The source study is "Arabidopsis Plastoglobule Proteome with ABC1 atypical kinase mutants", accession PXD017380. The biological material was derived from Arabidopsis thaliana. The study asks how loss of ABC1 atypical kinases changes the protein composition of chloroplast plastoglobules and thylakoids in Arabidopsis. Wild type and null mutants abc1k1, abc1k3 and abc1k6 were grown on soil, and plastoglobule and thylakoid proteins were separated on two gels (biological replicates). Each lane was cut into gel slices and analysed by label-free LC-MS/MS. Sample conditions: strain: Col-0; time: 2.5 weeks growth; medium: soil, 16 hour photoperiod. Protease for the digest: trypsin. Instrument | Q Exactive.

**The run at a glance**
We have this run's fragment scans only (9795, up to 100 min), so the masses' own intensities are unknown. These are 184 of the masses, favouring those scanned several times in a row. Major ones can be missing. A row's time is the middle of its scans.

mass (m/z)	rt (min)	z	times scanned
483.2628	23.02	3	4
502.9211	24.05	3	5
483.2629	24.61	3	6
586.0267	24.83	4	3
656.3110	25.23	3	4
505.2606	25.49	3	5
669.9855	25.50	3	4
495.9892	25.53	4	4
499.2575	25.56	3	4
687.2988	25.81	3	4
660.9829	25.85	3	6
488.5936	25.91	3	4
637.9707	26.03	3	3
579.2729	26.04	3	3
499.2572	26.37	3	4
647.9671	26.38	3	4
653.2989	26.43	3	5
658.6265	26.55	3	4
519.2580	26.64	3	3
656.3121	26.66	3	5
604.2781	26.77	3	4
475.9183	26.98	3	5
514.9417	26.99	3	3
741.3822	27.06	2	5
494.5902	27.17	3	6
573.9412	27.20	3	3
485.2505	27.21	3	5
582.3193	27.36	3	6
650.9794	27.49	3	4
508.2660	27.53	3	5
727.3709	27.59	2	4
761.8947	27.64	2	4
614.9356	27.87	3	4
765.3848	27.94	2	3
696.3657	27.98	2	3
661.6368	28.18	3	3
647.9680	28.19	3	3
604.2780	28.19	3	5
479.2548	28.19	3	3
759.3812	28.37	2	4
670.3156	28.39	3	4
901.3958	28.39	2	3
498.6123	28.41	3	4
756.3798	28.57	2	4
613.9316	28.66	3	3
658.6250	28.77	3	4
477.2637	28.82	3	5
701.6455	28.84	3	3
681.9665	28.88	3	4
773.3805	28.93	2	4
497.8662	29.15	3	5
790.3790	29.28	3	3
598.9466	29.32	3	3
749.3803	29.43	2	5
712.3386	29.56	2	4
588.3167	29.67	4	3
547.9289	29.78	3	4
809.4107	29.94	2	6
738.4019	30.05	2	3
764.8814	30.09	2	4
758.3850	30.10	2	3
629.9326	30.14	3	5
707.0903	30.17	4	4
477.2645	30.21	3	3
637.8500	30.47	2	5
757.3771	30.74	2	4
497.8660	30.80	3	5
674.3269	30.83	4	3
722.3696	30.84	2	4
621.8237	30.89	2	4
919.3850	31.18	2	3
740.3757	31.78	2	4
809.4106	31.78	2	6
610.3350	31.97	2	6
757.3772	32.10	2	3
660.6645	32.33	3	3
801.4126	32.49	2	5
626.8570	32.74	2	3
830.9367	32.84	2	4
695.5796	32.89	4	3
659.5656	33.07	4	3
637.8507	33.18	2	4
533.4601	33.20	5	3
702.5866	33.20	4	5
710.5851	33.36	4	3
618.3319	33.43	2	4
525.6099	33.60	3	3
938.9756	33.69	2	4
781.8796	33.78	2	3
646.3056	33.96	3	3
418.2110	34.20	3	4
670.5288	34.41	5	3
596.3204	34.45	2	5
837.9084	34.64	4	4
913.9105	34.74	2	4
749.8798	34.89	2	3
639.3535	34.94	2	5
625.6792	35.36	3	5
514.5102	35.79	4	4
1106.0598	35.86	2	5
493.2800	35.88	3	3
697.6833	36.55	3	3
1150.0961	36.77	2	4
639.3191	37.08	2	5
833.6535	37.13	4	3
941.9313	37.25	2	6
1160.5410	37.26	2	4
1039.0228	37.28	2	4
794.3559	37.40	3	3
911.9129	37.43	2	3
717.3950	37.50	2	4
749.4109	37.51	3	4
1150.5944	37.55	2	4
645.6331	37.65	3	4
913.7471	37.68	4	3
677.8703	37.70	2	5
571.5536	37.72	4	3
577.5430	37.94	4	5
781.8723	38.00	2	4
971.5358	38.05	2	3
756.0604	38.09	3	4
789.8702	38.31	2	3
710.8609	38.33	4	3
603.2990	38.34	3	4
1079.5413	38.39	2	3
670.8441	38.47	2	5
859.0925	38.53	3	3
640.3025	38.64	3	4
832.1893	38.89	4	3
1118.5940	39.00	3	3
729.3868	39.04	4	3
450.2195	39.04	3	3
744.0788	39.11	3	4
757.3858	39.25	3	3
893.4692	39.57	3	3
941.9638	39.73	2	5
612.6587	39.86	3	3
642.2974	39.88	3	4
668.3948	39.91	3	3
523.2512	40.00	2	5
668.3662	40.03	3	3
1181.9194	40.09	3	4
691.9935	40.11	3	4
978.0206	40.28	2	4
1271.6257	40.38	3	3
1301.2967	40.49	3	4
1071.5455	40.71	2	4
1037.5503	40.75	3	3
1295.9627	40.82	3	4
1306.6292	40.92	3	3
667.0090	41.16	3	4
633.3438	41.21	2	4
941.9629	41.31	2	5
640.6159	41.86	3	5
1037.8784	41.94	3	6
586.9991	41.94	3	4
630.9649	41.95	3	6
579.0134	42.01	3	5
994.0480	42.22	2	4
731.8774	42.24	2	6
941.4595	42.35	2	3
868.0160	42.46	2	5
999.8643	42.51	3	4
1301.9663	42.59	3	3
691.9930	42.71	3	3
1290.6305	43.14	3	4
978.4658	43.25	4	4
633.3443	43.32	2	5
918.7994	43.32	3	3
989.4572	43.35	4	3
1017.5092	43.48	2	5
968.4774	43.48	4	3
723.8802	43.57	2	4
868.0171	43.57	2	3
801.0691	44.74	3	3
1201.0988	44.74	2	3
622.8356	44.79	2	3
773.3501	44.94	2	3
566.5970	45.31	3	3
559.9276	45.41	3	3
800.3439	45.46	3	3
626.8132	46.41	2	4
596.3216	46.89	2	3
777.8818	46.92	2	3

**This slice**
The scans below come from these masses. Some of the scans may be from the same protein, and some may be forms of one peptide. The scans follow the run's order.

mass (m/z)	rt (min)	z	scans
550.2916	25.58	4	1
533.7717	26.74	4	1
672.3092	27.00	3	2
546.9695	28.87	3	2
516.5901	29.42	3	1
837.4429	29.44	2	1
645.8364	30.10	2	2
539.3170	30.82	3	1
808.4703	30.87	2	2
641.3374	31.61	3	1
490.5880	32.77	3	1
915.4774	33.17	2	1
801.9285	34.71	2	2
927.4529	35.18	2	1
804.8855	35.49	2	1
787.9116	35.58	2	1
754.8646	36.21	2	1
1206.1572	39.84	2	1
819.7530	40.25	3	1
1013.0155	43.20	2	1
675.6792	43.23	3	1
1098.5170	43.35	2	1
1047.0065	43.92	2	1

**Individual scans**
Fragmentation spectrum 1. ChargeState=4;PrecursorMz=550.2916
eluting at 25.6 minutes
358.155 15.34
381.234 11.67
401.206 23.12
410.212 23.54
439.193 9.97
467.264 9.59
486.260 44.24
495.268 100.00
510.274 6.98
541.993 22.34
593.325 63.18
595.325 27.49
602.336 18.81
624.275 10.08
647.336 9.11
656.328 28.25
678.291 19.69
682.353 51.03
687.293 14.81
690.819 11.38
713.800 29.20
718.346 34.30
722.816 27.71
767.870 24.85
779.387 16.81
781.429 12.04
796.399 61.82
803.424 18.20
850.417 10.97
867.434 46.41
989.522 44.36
Peptide candidates:
1. AHTISHATLGLTQANSVDHPK (high)
Marked peaks: {"381.234": "y3", "401.206": "b8-H2O++", "410.212": "b8++", "486.260": "b10-H2O++", "495.268": "b10++", "510.274": "b5", "593.325": "b12-H2O++", "595.325": "y5", "602.336": "b12++", "647.336": "b6", "682.353": "y6", "779.387": "y7-NH3", "796.399": "y7", "850.417": "y8-NH3", "867.434": "y8", "989.522": "b10"}

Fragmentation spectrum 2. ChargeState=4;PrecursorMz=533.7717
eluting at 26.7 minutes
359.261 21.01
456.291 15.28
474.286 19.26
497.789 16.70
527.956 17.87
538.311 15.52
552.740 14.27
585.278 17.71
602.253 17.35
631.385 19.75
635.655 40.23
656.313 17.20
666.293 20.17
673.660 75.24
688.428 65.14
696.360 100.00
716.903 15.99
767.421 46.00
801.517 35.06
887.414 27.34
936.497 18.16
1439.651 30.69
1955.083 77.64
Peptide candidates:
1. LNM[+15.9949]SHGDHASHQITIDLVK (high)
Marked peaks: {"359.261": "y3", "456.291": "y4-H2O", "474.286": "y4", "602.253": "b11++", "635.655": "y17+++", "666.293": "b12++", "673.660": "y18+++", "688.428": "y6", "767.421": "y14++", "801.517": "y7", "887.414": "b16++"}

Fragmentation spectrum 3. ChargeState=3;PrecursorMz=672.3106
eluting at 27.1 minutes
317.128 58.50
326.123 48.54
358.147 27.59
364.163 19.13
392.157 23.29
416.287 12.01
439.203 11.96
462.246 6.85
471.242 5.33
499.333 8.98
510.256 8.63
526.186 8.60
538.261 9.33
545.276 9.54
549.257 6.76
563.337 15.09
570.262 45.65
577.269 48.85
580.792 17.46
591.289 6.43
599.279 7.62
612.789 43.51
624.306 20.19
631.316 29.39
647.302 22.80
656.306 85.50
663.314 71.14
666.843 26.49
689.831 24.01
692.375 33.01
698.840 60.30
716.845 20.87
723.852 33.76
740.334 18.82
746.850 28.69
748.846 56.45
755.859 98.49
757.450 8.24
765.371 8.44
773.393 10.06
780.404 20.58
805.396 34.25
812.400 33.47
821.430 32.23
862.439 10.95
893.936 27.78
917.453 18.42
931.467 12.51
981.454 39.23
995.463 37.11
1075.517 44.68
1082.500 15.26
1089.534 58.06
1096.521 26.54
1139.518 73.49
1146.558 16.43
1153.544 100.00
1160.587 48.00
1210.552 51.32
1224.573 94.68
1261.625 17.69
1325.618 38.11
Peptide candidates: unknown

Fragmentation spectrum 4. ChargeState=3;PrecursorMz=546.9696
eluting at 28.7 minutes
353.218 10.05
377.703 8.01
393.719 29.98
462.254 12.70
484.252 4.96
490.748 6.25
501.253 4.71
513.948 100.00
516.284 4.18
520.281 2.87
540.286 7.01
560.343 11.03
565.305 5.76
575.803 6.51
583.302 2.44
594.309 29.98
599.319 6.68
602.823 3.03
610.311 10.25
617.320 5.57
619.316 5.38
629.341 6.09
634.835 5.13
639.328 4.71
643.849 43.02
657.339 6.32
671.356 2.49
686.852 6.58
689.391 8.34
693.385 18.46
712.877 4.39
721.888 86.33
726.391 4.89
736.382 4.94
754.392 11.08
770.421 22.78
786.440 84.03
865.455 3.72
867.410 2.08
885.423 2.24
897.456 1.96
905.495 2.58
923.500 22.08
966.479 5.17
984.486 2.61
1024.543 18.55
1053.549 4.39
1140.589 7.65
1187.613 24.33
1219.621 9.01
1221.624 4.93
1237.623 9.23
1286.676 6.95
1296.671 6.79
Peptide candidates:
1. VPGVVYTHPEVASVGK (very high)
Marked peaks: {"353.218": "b4", "393.719": "y8++", "462.254": "y9++", "513.948": "y15+++", "516.284": "PGVVY internal", "540.286": "b10++", "560.343": "y6", "594.309": "y11++", "634.835": "y12-H2O++", "643.849": "y12++", "689.391": "y7", "693.385": "y13++", "712.877": "y14-H2O++", "721.888": "y14++", "770.421": "y15++", "786.440": "y8", "905.495": "y9-H2O", "923.500": "y9", "1024.543": "y10", "1187.613": "y11", "1286.676": "y12"}

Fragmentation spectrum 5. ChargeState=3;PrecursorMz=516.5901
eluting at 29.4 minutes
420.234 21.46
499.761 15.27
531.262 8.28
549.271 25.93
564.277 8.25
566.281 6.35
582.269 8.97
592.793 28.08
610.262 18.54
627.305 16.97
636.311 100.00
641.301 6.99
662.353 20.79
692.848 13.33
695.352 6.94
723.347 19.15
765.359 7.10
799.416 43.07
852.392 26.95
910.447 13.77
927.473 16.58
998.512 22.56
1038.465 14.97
Peptide candidates:
1. YLSGEAQHIEWSK (very high)
Marked peaks: {"420.234": "y3", "499.761": "y8++", "531.262": "y4-H2O", "549.271": "y4", "564.277": "y9++", "592.793": "y10++", "627.305": "y11-H2O++", "636.311": "y11++", "662.353": "y5", "692.848": "y12++", "799.416": "y6", "910.447": "y7-NH3", "927.473": "y7", "998.512": "y8"}

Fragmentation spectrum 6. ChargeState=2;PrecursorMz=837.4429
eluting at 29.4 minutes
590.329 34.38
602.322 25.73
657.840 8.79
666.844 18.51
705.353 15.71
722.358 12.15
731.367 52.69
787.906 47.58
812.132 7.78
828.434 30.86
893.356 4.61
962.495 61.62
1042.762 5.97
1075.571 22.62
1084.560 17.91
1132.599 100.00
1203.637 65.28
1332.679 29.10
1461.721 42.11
Peptide candidates:
1. VLEEAGLKEDIGSASR (very high)
Marked peaks: {"590.329": "y6", "602.322": "y12++", "657.840": "y13-H2O++", "666.844": "y13++", "705.353": "y7", "722.358": "y14-H2O++", "731.367": "y14++", "787.906": "y15++", "828.434": "parent-H2O++", "962.495": "y9", "1075.571": "y10", "1084.560": "b10", "1132.599": "y11", "1203.637": "y12", "1332.679": "y13", "1461.721": "y14"}

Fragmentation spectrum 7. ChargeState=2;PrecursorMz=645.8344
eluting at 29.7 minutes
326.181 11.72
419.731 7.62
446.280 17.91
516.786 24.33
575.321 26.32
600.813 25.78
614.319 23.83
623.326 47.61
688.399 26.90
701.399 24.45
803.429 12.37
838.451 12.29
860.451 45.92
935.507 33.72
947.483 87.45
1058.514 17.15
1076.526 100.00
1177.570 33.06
Peptide candidates:
1. LTESGDIETIGR (very high)
Marked peaks: {"446.280": "y4", "575.321": "y5", "688.399": "y6", "803.429": "y7", "860.451": "y8", "947.483": "y9", "1058.514": "y10-H2O", "1076.526": "y10", "1177.570": "y11"}

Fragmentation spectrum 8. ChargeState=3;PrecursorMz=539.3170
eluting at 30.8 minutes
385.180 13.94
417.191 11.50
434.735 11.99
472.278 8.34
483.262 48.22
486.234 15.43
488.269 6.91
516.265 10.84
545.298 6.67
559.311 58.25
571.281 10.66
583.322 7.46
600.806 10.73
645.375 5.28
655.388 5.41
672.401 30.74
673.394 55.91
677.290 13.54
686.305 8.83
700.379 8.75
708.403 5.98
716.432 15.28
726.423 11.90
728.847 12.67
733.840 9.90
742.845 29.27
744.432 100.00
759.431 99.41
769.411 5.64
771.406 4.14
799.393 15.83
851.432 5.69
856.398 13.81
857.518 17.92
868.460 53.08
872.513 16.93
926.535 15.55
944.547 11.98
Peptide candidates:
1. KIVSSTGALSLSEVPK (high)
Marked peaks: {"472.278": "y4", "559.311": "y5", "655.388": "b7-H2O", "672.401": "y6", "673.394": "b7", "716.432": "a8", "726.423": "b8-H2O", "744.432": "b8", "759.431": "y7", "857.518": "b9", "872.513": "y8", "926.535": "b10-H2O", "944.547": "b10"}

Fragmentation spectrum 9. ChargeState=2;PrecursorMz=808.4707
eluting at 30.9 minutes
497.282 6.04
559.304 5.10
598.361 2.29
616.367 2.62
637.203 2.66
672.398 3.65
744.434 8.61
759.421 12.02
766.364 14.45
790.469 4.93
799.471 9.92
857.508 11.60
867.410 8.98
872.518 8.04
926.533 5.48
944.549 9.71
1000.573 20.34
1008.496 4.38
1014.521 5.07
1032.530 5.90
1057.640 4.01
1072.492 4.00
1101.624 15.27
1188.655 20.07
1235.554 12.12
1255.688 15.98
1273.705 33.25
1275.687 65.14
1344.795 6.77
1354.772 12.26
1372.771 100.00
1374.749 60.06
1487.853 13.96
The same neutral mass as scan 8, in a different charge state and at about the same time. Shared peaks include scan 8's b8, b9, b10, y5, y6, y7 and y8.
Peptide candidates:
1. KIVSSTGALSLSEVPK (very high)
Marked peaks: {"559.304": "y5", "598.361": "b6-H2O", "616.367": "b6", "672.398": "y6", "744.434": "b8", "759.421": "y7", "799.471": "parent-H2O++", "857.508": "b9", "872.518": "y8", "926.533": "b10-H2O", "944.549": "b10", "1000.573": "y10", "1057.640": "b11", "1101.624": "y11", "1188.655": "y12", "1255.688": "b13-H2O", "1273.705": "b13", "1275.687": "y13", "1354.772": "b14-H2O", "1372.771": "b14", "1374.749": "y14", "1487.853": "y15"}

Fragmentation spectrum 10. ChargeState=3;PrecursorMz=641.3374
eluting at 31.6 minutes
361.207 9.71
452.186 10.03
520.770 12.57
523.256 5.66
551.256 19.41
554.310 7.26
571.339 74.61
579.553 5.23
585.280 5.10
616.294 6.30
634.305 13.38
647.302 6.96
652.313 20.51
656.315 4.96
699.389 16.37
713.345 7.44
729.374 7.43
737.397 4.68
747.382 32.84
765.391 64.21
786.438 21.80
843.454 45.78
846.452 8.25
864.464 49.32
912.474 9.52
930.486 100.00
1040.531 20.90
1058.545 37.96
Peptide candidates:
1. EGQHVTLVQSGSQPIWR (very high)
Marked peaks: {"361.207": "y2", "452.186": "b4", "520.770": "y9-H2O++", "551.256": "b5", "554.310": "y4-NH3", "571.339": "y4", "634.305": "b6-H2O", "652.313": "b6", "699.389": "y5", "737.397": "a7", "747.382": "b7-H2O", "765.391": "b7", "786.438": "y6", "843.454": "y7", "846.452": "b8-H2O", "864.464": "b8", "912.474": "y8-H2O", "930.486": "y8", "1040.531": "y9-H2O", "1058.545": "y9"}

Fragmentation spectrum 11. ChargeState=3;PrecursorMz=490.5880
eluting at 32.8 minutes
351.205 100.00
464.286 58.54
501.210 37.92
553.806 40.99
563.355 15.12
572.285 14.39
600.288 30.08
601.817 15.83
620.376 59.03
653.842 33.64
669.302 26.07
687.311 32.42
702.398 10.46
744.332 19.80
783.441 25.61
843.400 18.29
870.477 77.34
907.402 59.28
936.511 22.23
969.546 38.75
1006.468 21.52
Peptide candidates:
1. YAEHVSYGVIFGK (very high)
Marked peaks: {"351.205": "y3", "464.286": "y4", "501.210": "b4", "553.806": "y10++", "563.355": "y5", "572.285": "a5", "600.288": "b5", "620.376": "y6", "653.842": "y12++", "669.302": "b6-H2O", "687.311": "b6", "783.441": "y7", "870.477": "y8", "907.402": "b8", "969.546": "y9", "1006.468": "b9"}

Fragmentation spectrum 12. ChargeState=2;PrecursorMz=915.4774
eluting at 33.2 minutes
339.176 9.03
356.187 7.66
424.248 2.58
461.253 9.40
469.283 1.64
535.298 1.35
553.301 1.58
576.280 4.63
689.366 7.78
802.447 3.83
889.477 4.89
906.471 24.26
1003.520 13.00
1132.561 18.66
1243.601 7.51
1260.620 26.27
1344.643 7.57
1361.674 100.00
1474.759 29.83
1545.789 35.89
Peptide candidates:
1. QGVAITQENSLLDNTAR (very high)
Marked peaks: {"356.187": "b4", "461.253": "y4", "469.283": "b5", "553.301": "b6-NH3", "576.280": "y5", "689.366": "y6", "802.447": "y7", "889.477": "y8", "906.471": "parent-H2O++", "1003.520": "y9", "1132.561": "y10", "1243.601": "y11-NH3", "1260.620": "y11", "1344.643": "y12-NH3", "1361.674": "y12", "1474.759": "y13", "1545.789": "y14"}

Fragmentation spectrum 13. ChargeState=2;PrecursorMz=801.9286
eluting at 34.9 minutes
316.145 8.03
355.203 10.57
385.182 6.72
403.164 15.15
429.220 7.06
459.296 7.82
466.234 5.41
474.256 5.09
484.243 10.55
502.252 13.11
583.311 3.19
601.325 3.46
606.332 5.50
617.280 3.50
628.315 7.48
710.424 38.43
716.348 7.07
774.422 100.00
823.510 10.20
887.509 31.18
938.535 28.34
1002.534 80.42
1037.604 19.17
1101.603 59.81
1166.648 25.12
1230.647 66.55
Peptide candidates:
1. VSSVEVDLPAM[+15.9949]LAQK (very high)
Marked peaks: {"355.203": "b4-H2O", "429.220": "LPAM[+15.9949] internal", "459.296": "y4", "474.256": "a5", "484.243": "b5-H2O", "502.252": "b5", "583.311": "b6-H2O", "601.325": "b6", "606.332": "y5", "628.315": "PAM[+15.9949]LAQ internal", "710.424": "y7-CH4SO", "716.348": "b7", "774.422": "y7", "823.510": "y8-CH4SO", "887.509": "y8", "938.535": "y9-CH4SO", "1002.534": "y9", "1037.604": "y10-CH4SO", "1101.603": "y10", "1166.648": "y11-CH4SO", "1230.647": "y11"}

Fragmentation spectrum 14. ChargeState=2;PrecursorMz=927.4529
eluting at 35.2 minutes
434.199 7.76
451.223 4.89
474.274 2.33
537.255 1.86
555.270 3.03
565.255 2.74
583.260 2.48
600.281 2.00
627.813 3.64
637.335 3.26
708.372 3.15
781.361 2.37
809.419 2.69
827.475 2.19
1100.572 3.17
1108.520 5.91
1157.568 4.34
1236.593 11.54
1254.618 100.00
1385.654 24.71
Peptide candidates:
1. NGPSLMPGGSFTAYNNVK (high)
Marked peaks: {"474.274": "y4", "583.260": "b6-NH3", "600.281": "b6", "627.813": "y12++", "637.335": "y5", "708.372": "y6", "809.419": "y7", "1157.568": "y11", "1254.618": "y12", "1385.654": "y13"}

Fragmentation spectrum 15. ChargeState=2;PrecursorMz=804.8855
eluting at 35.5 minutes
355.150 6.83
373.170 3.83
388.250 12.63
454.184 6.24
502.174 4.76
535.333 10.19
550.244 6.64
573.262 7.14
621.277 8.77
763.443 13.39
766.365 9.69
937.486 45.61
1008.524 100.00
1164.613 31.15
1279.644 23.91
Peptide candidates:
1. AEEDGVAC[+71.0371]VEFIAGK (high)
Marked peaks: {"388.250": "y4", "502.174": "b5", "535.333": "y5", "763.443": "y7", "937.486": "y8", "1008.524": "y9", "1164.613": "y11", "1279.644": "y12"}

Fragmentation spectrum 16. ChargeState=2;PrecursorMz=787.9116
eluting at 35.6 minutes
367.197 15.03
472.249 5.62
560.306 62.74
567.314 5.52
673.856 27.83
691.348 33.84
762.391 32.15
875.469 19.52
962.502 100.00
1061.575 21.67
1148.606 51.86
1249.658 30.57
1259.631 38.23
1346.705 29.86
Peptide candidates:
1. DIPTSVSLAMPTSQK (very high)
Marked peaks: {"560.306": "y5", "673.856": "y13++", "691.348": "y6", "762.391": "y7", "875.469": "y8", "962.502": "y9", "1061.575": "y10", "1148.606": "y11", "1249.658": "y12", "1346.705": "y13"}

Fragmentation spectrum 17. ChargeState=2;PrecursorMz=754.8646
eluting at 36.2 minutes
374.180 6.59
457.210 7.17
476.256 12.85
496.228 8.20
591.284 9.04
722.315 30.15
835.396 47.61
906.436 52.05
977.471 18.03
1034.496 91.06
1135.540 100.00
Peptide candidates:
1. EMLTGAALMDEATR (very high)
Marked peaks: {"374.180": "b3", "457.210": "b4-H2O", "591.284": "y5", "722.315": "y6", "835.396": "y7", "906.436": "y8", "977.471": "y9", "1034.496": "y10", "1135.540": "y11"}

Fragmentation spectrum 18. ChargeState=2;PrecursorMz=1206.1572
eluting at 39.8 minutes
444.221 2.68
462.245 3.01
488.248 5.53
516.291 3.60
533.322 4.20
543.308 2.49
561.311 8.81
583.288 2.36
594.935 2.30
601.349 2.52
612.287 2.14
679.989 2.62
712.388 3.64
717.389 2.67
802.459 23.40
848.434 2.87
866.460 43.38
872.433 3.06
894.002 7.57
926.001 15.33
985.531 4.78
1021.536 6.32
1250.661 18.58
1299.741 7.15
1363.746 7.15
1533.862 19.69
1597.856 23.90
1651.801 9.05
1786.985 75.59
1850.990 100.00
Peptide candidates:
1. FLSNVPGVYAIGDVIPGPM[+15.9949]LAHK (high)
Marked peaks: {"444.221": "b4-H2O", "462.245": "b4", "561.311": "b5", "712.388": "y6", "802.459": "y8-CH4SO", "866.460": "y8", "894.002": "y18-CH4SO++", "926.001": "y18++", "1250.661": "y12", "1299.741": "y13-CH4SO", "1363.746": "y13", "1533.862": "y15-CH4SO", "1597.856": "y15", "1786.985": "y18-CH4SO", "1850.990": "y18"}

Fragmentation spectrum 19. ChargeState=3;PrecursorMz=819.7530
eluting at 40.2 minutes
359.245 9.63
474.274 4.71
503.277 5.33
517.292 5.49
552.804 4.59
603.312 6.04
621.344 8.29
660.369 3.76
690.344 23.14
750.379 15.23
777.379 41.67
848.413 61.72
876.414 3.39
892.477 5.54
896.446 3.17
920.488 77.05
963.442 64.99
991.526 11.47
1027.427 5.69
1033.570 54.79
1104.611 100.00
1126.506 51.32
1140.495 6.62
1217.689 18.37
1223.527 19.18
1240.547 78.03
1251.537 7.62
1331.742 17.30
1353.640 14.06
Peptide candidates:
1. AGELIHEAVLAINYDASSEDIAR (very high)
Marked peaks: {"359.245": "y3", "474.274": "y4", "517.292": "b10++", "552.804": "b11++", "603.312": "y5", "621.344": "b6", "690.344": "y6", "750.379": "b7", "777.379": "y7", "848.413": "y8", "920.488": "b9", "963.442": "y9", "1033.570": "b10", "1104.611": "b11", "1126.506": "y10", "1217.689": "b12", "1223.527": "y11-NH3", "1240.547": "y11", "1331.742": "b13", "1353.640": "y12"}

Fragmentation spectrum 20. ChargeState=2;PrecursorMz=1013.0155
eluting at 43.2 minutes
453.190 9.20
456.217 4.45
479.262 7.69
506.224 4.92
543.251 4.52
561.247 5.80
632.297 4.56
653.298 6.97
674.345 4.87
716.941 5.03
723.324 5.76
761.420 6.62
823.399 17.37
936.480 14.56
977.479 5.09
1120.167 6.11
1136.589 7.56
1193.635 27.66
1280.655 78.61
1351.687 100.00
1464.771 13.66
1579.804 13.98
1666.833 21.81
Peptide candidates:
1. LSSASDIASGTVLGLFEDSR (very high)
Marked peaks: {"506.224": "y4", "543.251": "b6-H2O", "561.247": "b6", "653.298": "y5", "674.345": "b7", "823.399": "y7", "936.480": "y8", "1136.589": "y10", "1193.635": "y11", "1280.655": "y12", "1351.687": "y13", "1464.771": "y14", "1579.804": "y15", "1666.833": "y16"}

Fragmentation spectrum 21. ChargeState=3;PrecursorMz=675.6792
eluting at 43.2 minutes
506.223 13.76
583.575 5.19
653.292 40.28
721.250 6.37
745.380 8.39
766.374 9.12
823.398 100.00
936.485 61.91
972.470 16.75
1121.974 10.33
Same neutral mass as scan 20, at another charge and at about the same time. Shared peaks include scan 20's y4, y5, y7 and y8.
Peptide candidates:
1. LSSASDIASGTVLGLFEDSR (high)
Marked peaks: {"506.223": "y4", "653.292": "y5", "745.380": "b8", "766.374": "y6", "823.398": "y7", "936.485": "y8", "972.470": "b11-H2O"}

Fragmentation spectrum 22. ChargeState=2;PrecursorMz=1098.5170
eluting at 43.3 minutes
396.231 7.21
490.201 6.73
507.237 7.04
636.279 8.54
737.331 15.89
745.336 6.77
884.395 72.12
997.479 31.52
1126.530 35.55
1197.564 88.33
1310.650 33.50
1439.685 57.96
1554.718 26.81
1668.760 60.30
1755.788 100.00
Peptide candidates:
1. NVGGLSNDELAEIFTEW[+31.9898]NR (high)
Marked peaks: {"490.201": "y3-NH3", "507.237": "y3", "636.279": "y4", "737.331": "y5", "884.395": "y6", "997.479": "y7", "1126.530": "y8", "1197.564": "y9", "1310.650": "y10", "1439.685": "y11", "1554.718": "y12", "1668.760": "y13", "1755.788": "y14"}

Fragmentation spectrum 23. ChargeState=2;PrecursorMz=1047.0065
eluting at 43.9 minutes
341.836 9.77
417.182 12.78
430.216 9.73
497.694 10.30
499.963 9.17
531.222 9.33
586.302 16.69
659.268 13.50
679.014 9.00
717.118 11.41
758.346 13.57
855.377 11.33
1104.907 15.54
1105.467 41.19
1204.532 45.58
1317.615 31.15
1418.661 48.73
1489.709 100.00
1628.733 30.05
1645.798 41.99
Peptide candidates:
1. AATGFGVATLVEW[+31.9898]VQNHSSS (low)
Marked peaks: {"417.182": "y4", "430.216": "b5-H2O", "531.222": "y5", "586.302": "b7-H2O", "659.268": "y6", "758.346": "y7", "1105.467": "y9", "1204.532": "y10", "1317.615": "y11", "1418.661": "y12", "1489.709": "y13", "1645.798": "y15"}

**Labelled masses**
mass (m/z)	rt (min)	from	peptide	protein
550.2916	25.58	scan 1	AHTISHATLGLTQANSVDHPK	LAP2
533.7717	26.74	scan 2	LNM[+15.9949]SHGDHASHQITIDLVK	PKP3
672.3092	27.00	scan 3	no label	-
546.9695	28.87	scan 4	VPGVVYTHPEVASVGK	LPD1
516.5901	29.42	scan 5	YLSGEAQHIEWSK	UGP2 (or a close relative)
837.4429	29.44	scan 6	VLEEAGLKEDIGSASR	PGD3
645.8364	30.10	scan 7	LTESGDIETIGR	CCD4
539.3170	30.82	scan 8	KIVSSTGALSLSEVPK	LPD1
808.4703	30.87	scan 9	KIVSSTGALSLSEVPK	LPD1
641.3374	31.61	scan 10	EGQHVTLVQSGSQPIWR	PKP3
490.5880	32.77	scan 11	YAEHVSYGVIFGK	LAP2
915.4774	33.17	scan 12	QGVAITQENSLLDNTAR	PGI1
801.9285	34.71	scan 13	VSSVEVDLPAM[+15.9949]LAQK	LPD1 (or a close relative)
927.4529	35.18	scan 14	NGPSLMPGGSFTAYNNVK	PGD3
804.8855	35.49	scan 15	AEEDGVAC[+71.0371]VEFIAGK	LPD1 (or a close relative)
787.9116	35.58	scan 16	DIPTSVSLAMPTSQK	ALDH6B2
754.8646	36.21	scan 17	EMLTGAALMDEATR	PGI1
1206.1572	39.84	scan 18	FLSNVPGVYAIGDVIPGPM[+15.9949]LAHK	LPD1
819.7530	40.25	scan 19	AGELIHEAVLAINYDASSEDIAR	LPD1 (or a close relative)
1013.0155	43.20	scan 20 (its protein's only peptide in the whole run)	LSSASDIASGTVLGLFEDSR	LAP3 (rests on one peptide)
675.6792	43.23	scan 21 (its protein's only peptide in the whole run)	LSSASDIASGTVLGLFEDSR	LAP3 (rests on one peptide)
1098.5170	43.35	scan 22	NVGGLSNDELAEIFTEW[+31.9898]NR	PGD3
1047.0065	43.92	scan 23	AATGFGVATLVEW[+31.9898]VQNHSSS (only a guess)	LAP2, if the peptide is right

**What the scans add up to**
- Scans 1 and 11: 2 peptides of Leucine aminopeptidase 2, chloroplastic (LAP2, Q944P7). These scans cover residues 58-78 and 257-269 of its 583 residues. Scan 23 may belong here too.
- Scans 2 and 10: 2 peptides of Plastidial pyruvate kinase 3, chloroplastic (PKP3, Q93Z53). These scans cover residues 130-148 and 539-555 of its 571 residues.
- Scans 4, 8, 9, 13, 15, 18 and 19: 6 peptides of Dihydrolipoyl dehydrogenase 1, mitochondrial (LPD1, Q9M5K3). These scans cover residues 114-128, 200-215, 342-379, 388-403 and 459-481 of its 507 residues. 3 of the peptides could also come from a close relative.
- Scans 6, 14 and 22: 3 peptides of 6-phosphogluconate dehydrogenase, decarboxylating 3, chloroplastic (PGD3, Q9FFR3). These scans cover residues 142-159, 211-229 and 308-323 of its 487 residues.
- Scans 12 and 17: 2 peptides of Glucose-6-phosphate isomerase 1, chloroplastic (PGI1, Q8H103). These scans cover residues 275-291 and 329-342 of its 613 residues.